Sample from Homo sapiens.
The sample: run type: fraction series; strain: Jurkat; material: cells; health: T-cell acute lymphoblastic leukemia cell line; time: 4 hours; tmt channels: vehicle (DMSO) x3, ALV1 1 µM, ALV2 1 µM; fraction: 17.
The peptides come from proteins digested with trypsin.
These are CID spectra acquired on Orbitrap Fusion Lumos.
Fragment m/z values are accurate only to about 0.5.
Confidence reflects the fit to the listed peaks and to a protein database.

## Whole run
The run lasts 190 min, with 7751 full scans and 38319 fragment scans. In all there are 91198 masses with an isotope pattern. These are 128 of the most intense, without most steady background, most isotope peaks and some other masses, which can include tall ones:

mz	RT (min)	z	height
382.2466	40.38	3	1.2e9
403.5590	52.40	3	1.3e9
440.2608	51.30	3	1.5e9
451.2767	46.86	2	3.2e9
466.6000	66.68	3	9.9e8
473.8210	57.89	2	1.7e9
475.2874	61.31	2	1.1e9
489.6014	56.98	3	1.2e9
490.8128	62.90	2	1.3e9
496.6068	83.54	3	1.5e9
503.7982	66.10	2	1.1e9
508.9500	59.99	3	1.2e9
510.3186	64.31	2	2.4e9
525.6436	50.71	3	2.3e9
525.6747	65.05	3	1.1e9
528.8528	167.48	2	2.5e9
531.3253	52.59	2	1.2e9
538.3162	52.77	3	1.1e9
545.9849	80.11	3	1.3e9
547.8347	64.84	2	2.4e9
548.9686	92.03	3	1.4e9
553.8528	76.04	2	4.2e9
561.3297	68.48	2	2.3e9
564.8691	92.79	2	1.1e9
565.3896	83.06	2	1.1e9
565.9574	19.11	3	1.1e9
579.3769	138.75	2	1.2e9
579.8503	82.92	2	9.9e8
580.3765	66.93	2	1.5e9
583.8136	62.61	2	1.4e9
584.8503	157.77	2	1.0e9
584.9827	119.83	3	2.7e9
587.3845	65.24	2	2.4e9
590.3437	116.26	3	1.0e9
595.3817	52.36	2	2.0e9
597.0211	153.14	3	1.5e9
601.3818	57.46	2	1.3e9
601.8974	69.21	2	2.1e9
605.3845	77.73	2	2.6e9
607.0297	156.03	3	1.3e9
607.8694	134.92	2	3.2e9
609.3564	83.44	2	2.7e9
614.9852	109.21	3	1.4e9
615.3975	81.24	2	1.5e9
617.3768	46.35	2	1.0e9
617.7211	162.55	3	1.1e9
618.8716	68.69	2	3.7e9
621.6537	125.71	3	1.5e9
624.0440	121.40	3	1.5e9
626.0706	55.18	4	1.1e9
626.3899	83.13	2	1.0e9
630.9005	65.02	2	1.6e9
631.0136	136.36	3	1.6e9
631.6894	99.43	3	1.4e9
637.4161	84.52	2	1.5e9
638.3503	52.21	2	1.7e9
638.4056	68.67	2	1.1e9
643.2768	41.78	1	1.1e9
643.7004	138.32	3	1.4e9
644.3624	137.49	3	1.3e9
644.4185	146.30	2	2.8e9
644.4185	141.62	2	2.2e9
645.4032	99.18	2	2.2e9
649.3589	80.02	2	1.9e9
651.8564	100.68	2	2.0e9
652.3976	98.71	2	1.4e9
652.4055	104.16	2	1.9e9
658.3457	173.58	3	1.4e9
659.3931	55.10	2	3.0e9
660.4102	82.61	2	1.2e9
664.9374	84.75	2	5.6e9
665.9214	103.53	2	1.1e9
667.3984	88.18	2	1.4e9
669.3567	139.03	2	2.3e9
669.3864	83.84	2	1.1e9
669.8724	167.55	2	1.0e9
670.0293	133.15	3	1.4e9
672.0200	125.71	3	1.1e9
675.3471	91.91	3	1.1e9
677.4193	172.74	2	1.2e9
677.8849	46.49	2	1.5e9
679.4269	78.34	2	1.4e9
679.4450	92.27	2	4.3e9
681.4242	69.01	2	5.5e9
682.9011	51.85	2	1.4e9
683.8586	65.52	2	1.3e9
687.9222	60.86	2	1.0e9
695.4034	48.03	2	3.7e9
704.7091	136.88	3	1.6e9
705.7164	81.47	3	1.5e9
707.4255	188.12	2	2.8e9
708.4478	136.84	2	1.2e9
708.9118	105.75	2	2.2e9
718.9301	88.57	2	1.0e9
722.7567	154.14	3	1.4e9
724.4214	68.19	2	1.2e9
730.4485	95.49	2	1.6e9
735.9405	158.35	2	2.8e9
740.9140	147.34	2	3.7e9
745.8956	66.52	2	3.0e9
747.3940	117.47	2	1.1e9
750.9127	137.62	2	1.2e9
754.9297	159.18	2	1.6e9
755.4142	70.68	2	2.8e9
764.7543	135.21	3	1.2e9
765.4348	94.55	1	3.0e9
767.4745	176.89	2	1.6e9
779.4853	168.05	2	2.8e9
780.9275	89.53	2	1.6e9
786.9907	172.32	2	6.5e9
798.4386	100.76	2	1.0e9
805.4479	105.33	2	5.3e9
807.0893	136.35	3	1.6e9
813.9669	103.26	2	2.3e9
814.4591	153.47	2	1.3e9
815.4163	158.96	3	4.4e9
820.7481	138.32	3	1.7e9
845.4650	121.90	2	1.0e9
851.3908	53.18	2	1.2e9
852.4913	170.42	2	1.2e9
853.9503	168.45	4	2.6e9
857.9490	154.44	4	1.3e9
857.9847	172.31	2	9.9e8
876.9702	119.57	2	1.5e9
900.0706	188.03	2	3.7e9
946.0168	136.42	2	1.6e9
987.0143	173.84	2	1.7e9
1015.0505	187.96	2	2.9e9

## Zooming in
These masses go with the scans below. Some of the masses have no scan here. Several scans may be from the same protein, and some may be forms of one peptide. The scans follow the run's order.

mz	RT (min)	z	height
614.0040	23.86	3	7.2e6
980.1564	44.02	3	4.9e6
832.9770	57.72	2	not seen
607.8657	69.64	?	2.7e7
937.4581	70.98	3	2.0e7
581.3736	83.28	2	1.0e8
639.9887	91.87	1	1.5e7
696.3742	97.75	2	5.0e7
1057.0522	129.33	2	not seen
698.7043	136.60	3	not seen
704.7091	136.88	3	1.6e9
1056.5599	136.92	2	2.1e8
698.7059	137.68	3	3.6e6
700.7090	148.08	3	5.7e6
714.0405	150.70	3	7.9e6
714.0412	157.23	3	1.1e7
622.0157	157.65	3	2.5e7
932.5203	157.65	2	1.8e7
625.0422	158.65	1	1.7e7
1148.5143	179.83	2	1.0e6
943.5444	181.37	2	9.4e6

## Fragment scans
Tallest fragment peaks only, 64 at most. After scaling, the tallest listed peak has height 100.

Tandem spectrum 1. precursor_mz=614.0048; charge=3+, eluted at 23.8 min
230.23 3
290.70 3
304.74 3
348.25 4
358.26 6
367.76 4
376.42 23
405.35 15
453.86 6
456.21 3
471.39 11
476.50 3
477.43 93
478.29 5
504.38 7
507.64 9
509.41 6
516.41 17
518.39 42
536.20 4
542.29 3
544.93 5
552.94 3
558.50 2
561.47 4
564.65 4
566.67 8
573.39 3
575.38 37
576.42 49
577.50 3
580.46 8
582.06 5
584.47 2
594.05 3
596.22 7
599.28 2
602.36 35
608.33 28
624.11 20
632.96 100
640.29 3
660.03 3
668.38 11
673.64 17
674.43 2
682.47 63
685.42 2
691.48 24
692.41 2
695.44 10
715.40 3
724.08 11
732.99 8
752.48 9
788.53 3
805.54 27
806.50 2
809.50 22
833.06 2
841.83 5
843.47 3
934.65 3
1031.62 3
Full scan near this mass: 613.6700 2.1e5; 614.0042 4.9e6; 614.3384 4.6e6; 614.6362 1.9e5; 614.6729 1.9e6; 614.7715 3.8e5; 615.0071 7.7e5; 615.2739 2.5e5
Best match: (+229.16)-QLHSGGPENDVTK(+229.16), 99%
Protein: Small kinetochore-associated protein (KNSTRN, Q9Y448)
Annotated peaks: 376.42 (y1), 477.43 (y2), 576.42 (y3), 691.48 (y4), 805.54 (y5), 934.65 (y6), 1031.62 (y7), 516.41 (y7(2+)), 544.93 (y8(2+)), 573.39 (y9(2+)), 685.42 (y11(2+)), 358.26 (b1), 471.39 (b2), 304.74 (b3(2+)), 695.44 (b4), 348.25 (b4(2+)), 752.48 (b5), 809.50 (b6), 405.35 (b6(2+)), 453.86 (b7(2+)), 518.39 (b8(2+)), 575.38 (b9(2+)), 632.96 (b10(2+)), 682.47 (b11(2+)), 558.50 (y3-H2O), 788.53 (y5-NH3), 624.11 (b10-H2O(2+)), 724.08 (b12-H2O(2+)), 580.46 (a3), 478.29 (y2 isotope), 577.50 (y3 isotope), 692.41 (y4 isotope), 806.50 (y5 isotope)

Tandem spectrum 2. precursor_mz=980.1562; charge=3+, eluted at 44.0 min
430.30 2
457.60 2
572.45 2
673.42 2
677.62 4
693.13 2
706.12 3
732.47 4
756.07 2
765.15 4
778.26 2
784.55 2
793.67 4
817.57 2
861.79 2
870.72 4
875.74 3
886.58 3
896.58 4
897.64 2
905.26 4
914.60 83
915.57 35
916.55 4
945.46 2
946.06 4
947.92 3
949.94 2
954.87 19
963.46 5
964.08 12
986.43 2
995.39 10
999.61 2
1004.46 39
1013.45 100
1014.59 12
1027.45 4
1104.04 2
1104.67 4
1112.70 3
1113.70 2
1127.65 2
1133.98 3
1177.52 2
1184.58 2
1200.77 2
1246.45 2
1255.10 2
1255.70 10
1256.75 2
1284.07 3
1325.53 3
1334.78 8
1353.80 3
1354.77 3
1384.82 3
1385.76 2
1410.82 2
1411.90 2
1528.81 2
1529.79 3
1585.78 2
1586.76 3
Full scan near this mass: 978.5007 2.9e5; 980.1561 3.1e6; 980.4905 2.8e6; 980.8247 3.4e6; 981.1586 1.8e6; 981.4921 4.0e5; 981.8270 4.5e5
Best match: K(+229.16)VDC(+57.02)PGPGSGAEGSGPGSVVPGSSGVGTPR, 95%
Protein: Transcription initiation factor TFIID subunit 4 (TAF4, O00268)
Annotated peaks: 430.30 (y4), 673.42 (y7), 817.57 (y9), 914.60 (y10), 1112.70 (y12), 1353.80 (y15), 677.62 (y15(2+)), 1410.82 (y16), 706.12 (y16(2+)), 572.45 (b3), 732.47 (b4), 886.58 (b6), 1127.65 (b9), 1255.70 (b11), 1384.82 (b12), 1528.81 (b14), 1585.78 (b15), 793.67 (b15(2+)), 870.72 (b17(2+)), 963.46 (b19(2+)), 896.58 (y10-H2O), 954.87 (b19-H2O(2+) or b19-NH3(2+)), 1004.46 (b20-H2O(2+) or b20-NH3(2+)), 1013.45 (b20(2+) or y11), 897.64 (y10-H2O isotope), 915.57 (y10 isotope), 1113.70 (y12 isotope), 1354.77 (y15 isotope), 1385.76 (b12 isotope)

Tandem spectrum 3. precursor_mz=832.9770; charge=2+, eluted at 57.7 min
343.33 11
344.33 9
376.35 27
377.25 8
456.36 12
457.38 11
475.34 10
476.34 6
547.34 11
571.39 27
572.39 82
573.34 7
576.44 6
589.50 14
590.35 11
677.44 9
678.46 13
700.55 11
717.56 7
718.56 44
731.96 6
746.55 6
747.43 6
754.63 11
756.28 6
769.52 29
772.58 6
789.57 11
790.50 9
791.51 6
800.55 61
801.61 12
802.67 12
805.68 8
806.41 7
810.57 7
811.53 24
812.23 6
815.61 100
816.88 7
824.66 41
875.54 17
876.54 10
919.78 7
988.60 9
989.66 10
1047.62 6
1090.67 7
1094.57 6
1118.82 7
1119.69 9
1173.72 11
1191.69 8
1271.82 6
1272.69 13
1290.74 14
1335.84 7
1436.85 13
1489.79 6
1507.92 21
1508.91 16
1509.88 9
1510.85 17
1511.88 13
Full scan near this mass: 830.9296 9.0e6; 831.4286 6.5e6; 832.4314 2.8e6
Best match: (+229.16)-TSEAQELTTVK(+229.16), 99%
Protein: WD repeat-containing protein 17 (WDR17, Q8IZU2)
Annotated peaks: 376.35 (y1), 475.34 (y2), 576.44 (y3), 677.44 (y4), 919.78 (y6), 1047.62 (y7), 1118.82 (y8), 547.34 (b3), 746.55 (b5), 875.54 (b6), 988.60 (b7), 772.58 (y5-H2O), 1173.72 (b9-NH3), 1271.82 (b10-H2O), 1272.69 (b10-NH3), 377.25 (y1 isotope), 876.54 (b6 isotope)

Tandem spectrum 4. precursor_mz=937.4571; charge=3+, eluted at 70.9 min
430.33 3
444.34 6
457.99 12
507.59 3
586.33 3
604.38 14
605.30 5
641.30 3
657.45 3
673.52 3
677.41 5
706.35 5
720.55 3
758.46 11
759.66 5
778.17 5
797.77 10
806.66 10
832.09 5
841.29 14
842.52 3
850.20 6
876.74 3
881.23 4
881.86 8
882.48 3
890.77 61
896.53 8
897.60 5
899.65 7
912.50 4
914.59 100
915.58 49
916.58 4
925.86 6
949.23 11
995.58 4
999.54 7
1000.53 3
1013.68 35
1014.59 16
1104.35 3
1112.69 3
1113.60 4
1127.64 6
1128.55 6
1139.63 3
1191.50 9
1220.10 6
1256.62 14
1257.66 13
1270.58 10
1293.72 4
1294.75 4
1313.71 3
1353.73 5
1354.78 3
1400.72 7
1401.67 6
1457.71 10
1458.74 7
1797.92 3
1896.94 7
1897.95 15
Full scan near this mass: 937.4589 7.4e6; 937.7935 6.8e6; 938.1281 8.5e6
Relative to scan 2, the neutral mass is about 128.10 Da lighter. The peaks in common include that scan's y4, y7, y10, y12, y15 and y15(2+). Moved by the same mass: scan 2's b3 to 444.34 (b2 here), b4 to 604.38 (b3 here), b6 to 758.46 (b5 here), b9 to 999.54 (b8 here), b11 to 1127.64 (b10 here).
Best match: (+229.16)-VDC(+57.02)PGPGSGAEGSGPGSVVPGSSGVGTPR, 99%
Protein: Transcription initiation factor TFIID subunit 4 (TAF4, O00268)
Annotated peaks: 430.33 (y4), 673.52 (y7), 914.59 (y10), 457.99 (y10(2+)), 1013.68 (y11), 1112.69 (y12), 1353.73 (y15), 677.41 (y15(2+)), 444.34 (b2), 604.38 (b3), 758.46 (b5), 912.50 (b7), 999.54 (b8), 1127.64 (b10), 1256.62 (b11), 1313.71 (b12), 1400.72 (b13), 1457.71 (b14), 806.66 (b16(2+)), 1797.92 (b18), 899.65 (b18(2+)), 1896.94 (b19), 949.23 (b19(2+)), 1191.50 (b25(2+)), 1270.58 (b27(2+)), 896.53 (y10-H2O), 995.58 (y11-H2O), 720.55 (b14-H2O(2+)), 797.77 (b16-H2O(2+)), 890.77 (b18-H2O(2+)), 605.30 (b3 isotope), 759.66 (b5 isotope), 897.60 (y10-H2O isotope), 915.58 (y10 isotope), 1000.53 (b8 isotope), 1014.59 (y11 isotope), 1257.66 (b11 isotope), 1354.78 (y15 isotope), 1401.67 (b13 isotope), 1458.74 (b14 isotope)

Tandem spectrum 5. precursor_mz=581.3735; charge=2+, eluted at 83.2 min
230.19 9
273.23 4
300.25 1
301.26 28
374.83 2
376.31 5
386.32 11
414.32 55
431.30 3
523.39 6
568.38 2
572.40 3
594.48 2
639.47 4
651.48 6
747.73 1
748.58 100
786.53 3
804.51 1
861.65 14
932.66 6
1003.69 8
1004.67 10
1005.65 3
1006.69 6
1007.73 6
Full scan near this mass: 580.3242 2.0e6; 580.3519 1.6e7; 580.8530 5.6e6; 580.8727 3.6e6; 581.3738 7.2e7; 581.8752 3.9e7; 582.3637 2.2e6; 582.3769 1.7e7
Best match: (+229.16)-ALPGAFK(+229.16), 99%
Protein: Myosin-9 (MYH9, P35579)
Annotated peaks: 376.31 (y1), 523.39 (y2), 594.48 (y3), 651.48 (y4), 748.58 (y5), 374.83 (y5(2+)), 861.65 (y6), 431.30 (y6(2+)), 301.26 (b1), 414.32 (b2), 568.38 (b4), 639.47 (b5), 786.53 (b6), 273.23 (a1), 386.32 (a2), 572.40 (prec-H2O(2+))

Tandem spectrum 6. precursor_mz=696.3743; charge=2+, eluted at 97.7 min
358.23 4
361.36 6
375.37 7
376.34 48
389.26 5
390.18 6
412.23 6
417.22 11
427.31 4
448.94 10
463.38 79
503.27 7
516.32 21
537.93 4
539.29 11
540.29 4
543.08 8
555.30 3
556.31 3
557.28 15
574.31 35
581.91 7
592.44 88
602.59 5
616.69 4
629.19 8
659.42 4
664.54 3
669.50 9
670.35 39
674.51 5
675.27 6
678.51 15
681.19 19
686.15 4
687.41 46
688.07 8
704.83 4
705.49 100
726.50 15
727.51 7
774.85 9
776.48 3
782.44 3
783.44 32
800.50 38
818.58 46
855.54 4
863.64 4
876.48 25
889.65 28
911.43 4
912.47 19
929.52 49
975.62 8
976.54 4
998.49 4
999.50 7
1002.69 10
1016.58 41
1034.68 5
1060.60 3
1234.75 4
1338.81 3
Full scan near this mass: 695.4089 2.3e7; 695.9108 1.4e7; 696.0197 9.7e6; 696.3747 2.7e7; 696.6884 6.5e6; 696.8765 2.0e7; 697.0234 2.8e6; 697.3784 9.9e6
Best match: DNC(+57.02)LAILESK(+229.16), 99%
Protein: Small kinetochore-associated protein (KNSTRN, Q9Y448)
Annotated peaks: 376.34 (y1), 463.38 (y2), 592.44 (y3), 705.49 (y4), 818.58 (y5), 889.65 (y6), 1002.69 (y7), 581.91 (y8(2+)), 390.18 (b3), 503.27 (b4), 574.31 (b5), 800.50 (b7), 929.52 (b8), 1016.58 (b9), 556.31 (b5-H2O), 557.28 (b5-NH3), 669.50 (b6-H2O), 670.35 (b6-NH3), 782.44 (b7-H2O), 783.44 (b7-NH3), 911.43 (b8-H2O), 912.47 (b8-NH3), 998.49 (b9-H2O), 999.50 (b9-NH3), 659.42 (a6)

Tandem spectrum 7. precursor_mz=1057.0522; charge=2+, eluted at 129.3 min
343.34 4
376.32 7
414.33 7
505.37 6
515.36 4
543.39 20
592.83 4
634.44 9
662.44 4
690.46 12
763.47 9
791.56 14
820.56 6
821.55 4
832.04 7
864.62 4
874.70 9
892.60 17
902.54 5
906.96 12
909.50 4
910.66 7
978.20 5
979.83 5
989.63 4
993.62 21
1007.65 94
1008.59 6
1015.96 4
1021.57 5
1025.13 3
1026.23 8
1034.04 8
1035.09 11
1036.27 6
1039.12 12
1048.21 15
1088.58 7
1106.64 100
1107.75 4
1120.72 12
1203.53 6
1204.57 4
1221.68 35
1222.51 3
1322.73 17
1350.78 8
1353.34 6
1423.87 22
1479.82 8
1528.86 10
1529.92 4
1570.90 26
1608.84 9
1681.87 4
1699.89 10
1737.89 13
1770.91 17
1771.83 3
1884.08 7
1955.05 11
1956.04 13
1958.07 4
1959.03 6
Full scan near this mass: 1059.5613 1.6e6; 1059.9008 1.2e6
Best match: (+229.16)-IAEFTTN(+0.98)LTEEEEK(+229.16), 99%
Protein: Myosin-9 (MYH9, P35579)
Annotated peaks: 376.32 (y1), 505.37 (y2), 634.44 (y3), 763.47 (y4), 993.62 (y6), 1106.64 (y7), 1221.68 (y8), 1322.73 (y9), 1423.87 (y10), 1570.90 (y11), 1699.89 (y12), 1770.91 (y13), 343.34 (b1), 414.33 (b2), 543.39 (b3), 690.46 (b4), 791.56 (b5), 1007.65 (b7), 1120.72 (b8), 1350.78 (b10), 1479.82 (b11), 1608.84 (b12), 1737.89 (b13), 1088.58 (y7-H2O), 1681.87 (y12-H2O), 874.70 (b6-H2O), 989.63 (b7-H2O), 515.36 (a3), 662.44 (a4), 864.62 (a6), 892.60 (b6 or y5), 1048.21 (prec-H2O(2+)), 1008.59 (b7 isotope), 1107.75 (y7 isotope), 1222.51 (y8 isotope), 1771.83 (y13 isotope)

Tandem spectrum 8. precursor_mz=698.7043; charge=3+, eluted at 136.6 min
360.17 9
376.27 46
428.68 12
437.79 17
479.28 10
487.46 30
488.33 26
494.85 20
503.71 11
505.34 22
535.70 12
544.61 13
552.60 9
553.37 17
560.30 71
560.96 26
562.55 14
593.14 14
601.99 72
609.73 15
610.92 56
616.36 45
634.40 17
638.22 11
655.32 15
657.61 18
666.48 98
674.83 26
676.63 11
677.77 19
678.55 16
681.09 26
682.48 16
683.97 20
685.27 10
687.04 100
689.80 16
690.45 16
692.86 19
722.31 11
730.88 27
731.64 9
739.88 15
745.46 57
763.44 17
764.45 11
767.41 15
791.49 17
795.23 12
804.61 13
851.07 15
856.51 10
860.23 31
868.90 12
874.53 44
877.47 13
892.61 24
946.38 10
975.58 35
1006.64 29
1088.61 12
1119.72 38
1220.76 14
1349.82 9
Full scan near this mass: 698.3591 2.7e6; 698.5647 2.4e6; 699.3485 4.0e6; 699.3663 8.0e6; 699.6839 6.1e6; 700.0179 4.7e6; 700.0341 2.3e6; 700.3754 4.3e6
Best match: none found

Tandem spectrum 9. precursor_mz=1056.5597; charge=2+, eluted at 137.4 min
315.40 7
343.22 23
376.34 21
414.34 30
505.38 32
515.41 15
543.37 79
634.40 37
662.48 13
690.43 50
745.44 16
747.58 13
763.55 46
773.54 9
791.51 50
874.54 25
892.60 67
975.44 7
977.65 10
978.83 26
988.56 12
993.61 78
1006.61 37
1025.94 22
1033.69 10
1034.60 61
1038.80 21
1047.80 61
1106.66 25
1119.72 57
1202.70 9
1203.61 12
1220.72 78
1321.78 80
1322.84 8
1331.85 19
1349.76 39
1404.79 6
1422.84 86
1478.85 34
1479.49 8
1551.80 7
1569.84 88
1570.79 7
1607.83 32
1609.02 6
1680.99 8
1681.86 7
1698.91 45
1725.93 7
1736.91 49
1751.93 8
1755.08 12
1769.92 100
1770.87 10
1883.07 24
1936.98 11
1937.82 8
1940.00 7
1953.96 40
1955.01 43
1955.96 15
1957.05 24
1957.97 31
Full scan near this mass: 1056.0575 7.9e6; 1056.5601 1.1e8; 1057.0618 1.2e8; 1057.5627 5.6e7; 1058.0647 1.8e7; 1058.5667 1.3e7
Relative to scan 7, this peptide measures about 0.99 Da lighter. Shared peaks include that scan's b4, b5, y1, y2, y3, y4, y6 and y7.
Best match: (+229.16)-IAEFTTNLTEEEEK(+229.16), 99%
Protein: Myosin-9 (MYH9, P35579)
Annotated peaks: 376.34 (y1), 505.38 (y2), 634.40 (y3), 763.55 (y4), 993.61 (y6), 1106.66 (y7), 1220.72 (y8), 1321.78 (y9), 1422.84 (y10), 1569.84 (y11), 1698.91 (y12), 1769.92 (y13), 343.22 (b1), 414.34 (b2), 543.37 (b3), 690.43 (b4), 791.51 (b5), 1006.61 (b7), 1119.72 (b8), 1349.76 (b10), 1478.85 (b11), 1607.83 (b12), 1736.91 (b13), 745.44 (y4-H2O), 975.44 (y6-H2O), 1404.79 (y10-H2O), 1551.80 (y11-H2O), 1680.99 (y12-H2O), 1751.93 (y13-H2O), 773.54 (b5-H2O), 988.56 (b7-H2O), 1331.85 (b10-H2O), 315.40 (a1), 515.41 (a3), 662.48 (a4), 874.54 (b6-H2O or y5-H2O), 892.60 (b6 or y5), 1202.70 (b9-H2O or y8-H2O), 1203.61 (y8-NH3 or b9-NH3), 1047.80 (prec-H2O(2+)), 1322.84 (y9 isotope), 1570.79 (y11 isotope), 1609.02 (b12 isotope), 1770.87 (y13 isotope)

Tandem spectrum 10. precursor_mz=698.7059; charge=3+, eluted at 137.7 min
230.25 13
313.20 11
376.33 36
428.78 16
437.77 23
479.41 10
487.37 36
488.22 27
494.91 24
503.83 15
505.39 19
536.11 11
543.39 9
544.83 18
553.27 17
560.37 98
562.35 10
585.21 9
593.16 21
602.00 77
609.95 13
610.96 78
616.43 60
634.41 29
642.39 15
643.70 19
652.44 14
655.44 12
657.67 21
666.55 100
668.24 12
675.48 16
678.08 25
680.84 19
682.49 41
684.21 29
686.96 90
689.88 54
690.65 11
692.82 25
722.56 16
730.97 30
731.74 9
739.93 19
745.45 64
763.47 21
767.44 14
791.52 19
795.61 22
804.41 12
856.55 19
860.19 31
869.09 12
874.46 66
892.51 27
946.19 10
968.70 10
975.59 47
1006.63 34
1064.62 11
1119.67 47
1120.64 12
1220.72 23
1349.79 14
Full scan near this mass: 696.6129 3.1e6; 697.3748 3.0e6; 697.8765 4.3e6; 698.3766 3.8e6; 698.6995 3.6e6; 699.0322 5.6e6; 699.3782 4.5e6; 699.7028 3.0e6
Best match: unidentified

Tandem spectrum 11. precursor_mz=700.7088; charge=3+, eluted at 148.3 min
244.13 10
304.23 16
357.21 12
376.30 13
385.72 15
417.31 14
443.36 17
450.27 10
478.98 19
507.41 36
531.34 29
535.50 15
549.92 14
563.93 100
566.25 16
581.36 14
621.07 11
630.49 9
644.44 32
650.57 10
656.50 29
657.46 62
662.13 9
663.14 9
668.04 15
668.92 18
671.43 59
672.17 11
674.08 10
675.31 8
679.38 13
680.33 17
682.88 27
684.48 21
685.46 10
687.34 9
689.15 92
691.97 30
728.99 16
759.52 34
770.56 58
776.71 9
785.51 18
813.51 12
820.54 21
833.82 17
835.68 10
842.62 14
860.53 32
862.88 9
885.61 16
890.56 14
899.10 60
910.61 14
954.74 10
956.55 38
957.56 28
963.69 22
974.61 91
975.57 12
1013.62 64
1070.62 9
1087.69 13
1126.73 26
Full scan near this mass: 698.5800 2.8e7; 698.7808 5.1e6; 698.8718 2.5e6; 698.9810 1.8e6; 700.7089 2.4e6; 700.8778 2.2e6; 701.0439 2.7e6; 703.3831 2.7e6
Best match: (+229.16)-ANLQ(+0.98)IDQINTDLNLER, 60%; (+229.16)-AN(+0.98)LQIDQINTDLNLER, 35%
The site of the modification is ambiguous.
Protein: Myosin-9 (MYH9, P35579)
Annotated peaks (best match): 304.23 (y2), 417.31 (y3), 531.34 (y4), 644.44 (y5), 759.52 (y6), 860.53 (y7), 974.61 (y8), 1087.69 (y9), 657.46 (b4), 770.56 (b5), 885.61 (b6), 1013.62 (b7), 507.41 (b7(2+)), 1126.73 (b8), 563.93 (b8(2+)), 621.07 (b9(2+)), 671.43 (b10(2+)), 728.99 (b11(2+)), 785.51 (b12(2+)), 842.62 (b13(2+)), 899.10 (b14(2+)), 963.69 (b15(2+)), 1070.62 (y9-NH3), 776.71 (b12-H2O(2+)), 954.74 (b15-H2O(2+)), 975.57 (y8 isotope)

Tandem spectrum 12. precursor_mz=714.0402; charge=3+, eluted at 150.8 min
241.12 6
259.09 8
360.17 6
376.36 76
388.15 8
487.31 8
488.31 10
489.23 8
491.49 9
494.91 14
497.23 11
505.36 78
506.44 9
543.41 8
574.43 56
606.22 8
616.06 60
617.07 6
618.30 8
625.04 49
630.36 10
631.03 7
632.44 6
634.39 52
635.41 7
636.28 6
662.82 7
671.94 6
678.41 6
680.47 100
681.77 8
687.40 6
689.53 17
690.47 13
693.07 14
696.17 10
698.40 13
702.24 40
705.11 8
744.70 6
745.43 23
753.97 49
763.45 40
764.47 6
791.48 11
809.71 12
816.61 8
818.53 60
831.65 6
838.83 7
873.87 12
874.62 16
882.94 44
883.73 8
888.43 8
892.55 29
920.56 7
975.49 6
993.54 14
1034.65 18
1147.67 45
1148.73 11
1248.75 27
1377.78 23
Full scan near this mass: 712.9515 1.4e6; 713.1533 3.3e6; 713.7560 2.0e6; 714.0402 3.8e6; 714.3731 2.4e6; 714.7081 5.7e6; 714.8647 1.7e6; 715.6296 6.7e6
Against scan 9, the neutral mass is about 27.99 Da heavier. The peaks in common include that scan's b3, b5, y1, y2, y3, y4 and y6. Shifted by that mass: that scan's b7 to 1034.65, b8 to 1147.67, b10 to 1377.78.
Best match: (+229.16)-IAEFTT(+27.99)NLTEEEEK(+229.16), 75%; (+229.16)-IAEFT(+27.99)TNLTEEEEK(+229.16), 15%
The site of the modification is ambiguous.
Protein: Myosin-9 (MYH9, P35579)
Annotated peaks (best match): 376.36 (y1), 505.36 (y2), 634.39 (y3), 763.45 (y4), 892.55 (y5), 993.54 (y6), 497.23 (y6(2+)), 543.41 (b3), 791.48 (b5), 920.56 (b6), 1034.65 (b7), 1147.67 (b8), 574.43 (b8(2+)), 1248.75 (b9), 625.04 (b9(2+)), 1377.78 (b10), 689.53 (b10(2+)), 753.97 (b11(2+)), 818.53 (b12(2+)), 882.94 (b13(2+)), 487.31 (y2-H2O), 488.31 (y2-NH3), 975.49 (y6-H2O), 616.06 (b9-H2O(2+)), 680.47 (b10-H2O(2+)), 809.71 (b12-H2O(2+)), 506.44 (y2 isotope), 635.41 (y3 isotope), 764.47 (y4 isotope), 1148.73 (b8 isotope)

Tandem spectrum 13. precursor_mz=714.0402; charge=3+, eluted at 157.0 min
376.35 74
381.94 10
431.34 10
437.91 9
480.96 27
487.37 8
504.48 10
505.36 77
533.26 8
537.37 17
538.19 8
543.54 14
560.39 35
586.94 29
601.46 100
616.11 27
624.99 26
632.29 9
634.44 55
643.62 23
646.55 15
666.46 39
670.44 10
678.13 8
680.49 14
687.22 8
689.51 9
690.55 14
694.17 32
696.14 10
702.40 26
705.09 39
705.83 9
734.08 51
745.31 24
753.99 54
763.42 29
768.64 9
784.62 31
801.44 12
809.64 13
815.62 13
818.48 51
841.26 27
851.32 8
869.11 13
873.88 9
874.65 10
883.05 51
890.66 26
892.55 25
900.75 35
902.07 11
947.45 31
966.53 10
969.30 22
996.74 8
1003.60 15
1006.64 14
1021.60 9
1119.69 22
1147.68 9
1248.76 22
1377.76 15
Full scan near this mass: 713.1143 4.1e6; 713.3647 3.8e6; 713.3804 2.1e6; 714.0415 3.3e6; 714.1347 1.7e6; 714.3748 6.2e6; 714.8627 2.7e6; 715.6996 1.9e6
Compared with scan 9, the neutral mass is about 27.99 Da heavier. Recurring here: that scan's b3, b4, b7, b8, y1, y2, y3 and y4. Moved by the same mass: that scan's b10 to 1377.76, y6 to 1021.60.
Best match: (+229.16)-IAEFTTNLT(+27.99)EEEEK(+229.16), 80%
Protein: Myosin-9 (MYH9, P35579), if the peptide is right
Annotated peaks: 376.35 (y1), 505.36 (y2), 634.44 (y3), 763.42 (y4), 1021.60 (y6), 543.54 (b3), 690.55 (b4), 1006.64 (b7), 1119.69 (b8), 560.39 (b8(2+)), 1377.76 (b10), 689.51 (b10(2+)), 753.99 (b11(2+)), 818.48 (b12(2+)), 883.05 (b13(2+)), 487.37 (y2-H2O), 890.66 (y13-H2O(2+)), 680.49 (b10-H2O(2+)), 809.64 (b12-H2O(2+)), 616.11 (b9-H2O(2+) or y8-H2O(2+)), 624.99 (y8(2+) or b9(2+)), 892.55 (y5 or b6), 1248.76 (b9 or y8)

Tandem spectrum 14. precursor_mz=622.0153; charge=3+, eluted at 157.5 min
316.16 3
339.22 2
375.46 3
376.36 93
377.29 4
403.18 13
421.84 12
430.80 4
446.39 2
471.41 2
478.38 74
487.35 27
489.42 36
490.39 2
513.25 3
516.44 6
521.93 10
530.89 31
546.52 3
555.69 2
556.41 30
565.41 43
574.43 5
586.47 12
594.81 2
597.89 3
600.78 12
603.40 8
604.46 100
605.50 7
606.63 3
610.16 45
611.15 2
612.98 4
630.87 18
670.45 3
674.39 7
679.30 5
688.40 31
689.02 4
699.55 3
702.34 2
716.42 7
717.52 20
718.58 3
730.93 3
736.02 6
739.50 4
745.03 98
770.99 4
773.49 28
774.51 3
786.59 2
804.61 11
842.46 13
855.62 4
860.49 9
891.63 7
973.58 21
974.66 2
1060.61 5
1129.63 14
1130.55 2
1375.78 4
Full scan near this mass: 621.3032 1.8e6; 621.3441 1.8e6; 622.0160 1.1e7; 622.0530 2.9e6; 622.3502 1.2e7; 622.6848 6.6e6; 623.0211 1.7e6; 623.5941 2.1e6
Best match: (+229.16)-DDDVVSLSSLDLK(+229.16), 99%
Protein: Neuroepithelial cell-transforming gene 1 protein (NET1, Q7Z628)
Annotated peaks: 376.36 (y1), 489.42 (y2), 604.46 (y3), 717.52 (y4), 804.61 (y5), 403.18 (y5(2+)), 891.63 (y6), 446.39 (y6(2+)), 546.52 (y8(2+)), 674.39 (b4), 773.49 (b5), 860.49 (b6), 430.80 (b6(2+)), 973.58 (b7), 487.35 (b7(2+)), 1060.61 (b8), 530.89 (b8(2+)), 574.43 (b9(2+)), 630.87 (b10(2+)), 1375.78 (b11), 688.40 (b11(2+)), 745.03 (b12(2+)), 471.41 (y2-H2O), 586.47 (y3-H2O), 699.55 (y4-H2O), 786.59 (y5-H2O), 842.46 (b6-H2O), 421.84 (b6-H2O(2+)), 478.38 (b7-H2O(2+)), 521.93 (b8-H2O(2+)), 1129.63 (b9-H2O), 565.41 (b9-H2O(2+)), 736.02 (b12-H2O(2+)), 377.29 (y1 isotope), 490.39 (y2 isotope), 605.50 (y3 isotope), 718.58 (y4 isotope), 774.51 (b5 isotope), 974.66 (b7 isotope), 1130.55 (b9-H2O isotope)

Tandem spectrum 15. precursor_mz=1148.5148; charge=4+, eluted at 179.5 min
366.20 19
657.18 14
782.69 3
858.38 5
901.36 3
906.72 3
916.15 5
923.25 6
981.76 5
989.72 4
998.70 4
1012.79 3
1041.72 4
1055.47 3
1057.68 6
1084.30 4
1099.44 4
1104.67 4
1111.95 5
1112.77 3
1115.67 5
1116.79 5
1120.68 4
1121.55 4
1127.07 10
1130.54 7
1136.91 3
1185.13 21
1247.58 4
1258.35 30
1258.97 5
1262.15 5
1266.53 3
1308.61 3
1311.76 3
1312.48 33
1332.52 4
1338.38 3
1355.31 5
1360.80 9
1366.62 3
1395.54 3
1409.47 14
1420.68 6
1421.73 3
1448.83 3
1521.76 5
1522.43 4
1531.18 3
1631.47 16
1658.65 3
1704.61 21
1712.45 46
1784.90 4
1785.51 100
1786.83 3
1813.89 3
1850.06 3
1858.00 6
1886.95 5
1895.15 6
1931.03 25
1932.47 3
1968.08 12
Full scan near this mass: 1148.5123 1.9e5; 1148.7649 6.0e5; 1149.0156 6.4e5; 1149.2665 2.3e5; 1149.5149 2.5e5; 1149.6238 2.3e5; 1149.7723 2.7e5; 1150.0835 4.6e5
Best match: no peptide assigned

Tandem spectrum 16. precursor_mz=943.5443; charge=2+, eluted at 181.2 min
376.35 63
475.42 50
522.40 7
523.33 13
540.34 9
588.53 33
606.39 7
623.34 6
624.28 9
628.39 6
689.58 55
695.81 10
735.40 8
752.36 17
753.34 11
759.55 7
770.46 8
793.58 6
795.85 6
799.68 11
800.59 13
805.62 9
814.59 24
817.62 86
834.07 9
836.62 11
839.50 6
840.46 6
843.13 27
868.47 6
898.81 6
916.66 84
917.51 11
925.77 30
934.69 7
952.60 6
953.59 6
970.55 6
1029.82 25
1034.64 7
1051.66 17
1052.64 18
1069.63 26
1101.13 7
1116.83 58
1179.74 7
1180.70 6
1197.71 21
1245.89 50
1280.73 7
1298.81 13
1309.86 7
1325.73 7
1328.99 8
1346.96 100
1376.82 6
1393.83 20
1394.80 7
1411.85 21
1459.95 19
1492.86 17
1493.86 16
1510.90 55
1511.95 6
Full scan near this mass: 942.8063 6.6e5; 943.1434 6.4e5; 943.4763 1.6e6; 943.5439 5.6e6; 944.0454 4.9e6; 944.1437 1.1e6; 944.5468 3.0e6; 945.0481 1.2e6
Best match: NSGPALTESLVQTLVK(+229.16), 99%
Protein: Cyclin-dependent kinase 12 (CDK12, Q9NYV4)
Annotated peaks: 376.35 (y1), 475.42 (y2), 588.53 (y3), 689.58 (y4), 817.62 (y5), 916.66 (y6), 1029.82 (y7), 1116.83 (y8), 1245.89 (y9), 1346.96 (y10), 1459.95 (y11), 814.59 (y13(2+)), 843.13 (y14(2+)), 540.34 (b6), 770.46 (b8), 970.55 (b10), 1069.63 (b11), 1197.71 (b12), 1298.81 (b13), 1411.85 (b14), 1510.90 (b15), 799.68 (y5-H2O), 800.59 (y5-NH3), 898.81 (y6-H2O), 1328.99 (y10-H2O), 805.62 (y13-H2O(2+)), 834.07 (y14-H2O(2+)), 522.40 (b6-H2O), 523.33 (b6-NH3), 623.34 (b7-H2O), 624.28 (b7-NH3), 752.36 (b8-H2O), 839.50 (b9-H2O), 840.46 (b9-NH3), 952.60 (b10-H2O), 953.59 (b10-NH3), 1051.66 (b11-H2O), 1052.64 (b11-NH3), 1179.74 (b12-H2O), 1280.73 (b13-H2O), 1393.83 (b14-H2O), 1492.86 (b15-H2O), 934.69 (prec-H2O(2+)), 917.51 (y6 isotope), 1511.95 (b15 isotope)

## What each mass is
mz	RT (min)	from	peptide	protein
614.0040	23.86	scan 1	(+229.16)-QLHSGGPENDVTK(+229.16)	KNSTRN
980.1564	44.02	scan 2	K(+229.16)VDC(+57.02)PGPGSGAEGSGPGSVVPGSSGVGTPR	TAF4
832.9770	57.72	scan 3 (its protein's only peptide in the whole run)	(+229.16)-TSEAQELTTVK(+229.16)	WDR17 (rests on one peptide)
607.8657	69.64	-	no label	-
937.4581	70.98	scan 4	(+229.16)-VDC(+57.02)PGPGSGAEGSGPGSVVPGSSGVGTPR	TAF4
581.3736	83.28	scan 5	(+229.16)-ALPGAFK(+229.16)	MYH9
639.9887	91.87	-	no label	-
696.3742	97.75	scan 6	DNC(+57.02)LAILESK(+229.16)	KNSTRN
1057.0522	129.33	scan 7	(+229.16)-IAEFTTN(+0.98)LTEEEEK(+229.16)	MYH9
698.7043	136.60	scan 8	no label	-
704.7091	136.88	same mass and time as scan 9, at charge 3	(+229.16)-IAEFTTNLTEEEEK(+229.16)	MYH9
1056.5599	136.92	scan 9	(+229.16)-IAEFTTNLTEEEEK(+229.16)	MYH9
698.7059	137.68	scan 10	no label	-
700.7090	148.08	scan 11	(+229.16)-ANLQ(+0.98)IDQINTDLNLER (site uncertain)	MYH9
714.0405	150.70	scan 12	(+229.16)-IAEFTT(+27.99)NLTEEEEK(+229.16) (site uncertain)	MYH9
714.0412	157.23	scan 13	(+229.16)-IAEFTTNLT(+27.99)EEEEK(+229.16) (uncertain)	MYH9, if the peptide is right
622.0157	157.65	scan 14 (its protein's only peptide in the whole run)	(+229.16)-DDDVVSLSSLDLK(+229.16)	NET1 (rests on one peptide)
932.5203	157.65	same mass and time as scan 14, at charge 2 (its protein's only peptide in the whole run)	(+229.16)-DDDVVSLSSLDLK(+229.16)	NET1 (rests on one peptide)
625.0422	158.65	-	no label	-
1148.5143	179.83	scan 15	no label	-
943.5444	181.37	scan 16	NSGPALTESLVQTLVK(+229.16)	CDK12

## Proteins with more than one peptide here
- Scans 1 and 6: 2 peptides of Small kinetochore-associated protein (KNSTRN, Q9Y448). These scans cover residues 125-137 and 215-224 of its 316 residues.
- Scans 2 and 4: 2 peptides of Transcription initiation factor TFIID subunit 4 (TAF4, O00268). These scans cover residues 1019-1048 of its 1085 residues.
- Scans 5, 7, 9, 11 and 12: 3 peptides of Myosin-9 (MYH9, P35579). These scans cover residues 631-637, 1001-1014 and 1755-1770 of its 1960 residues. Scan 13 may belong here too.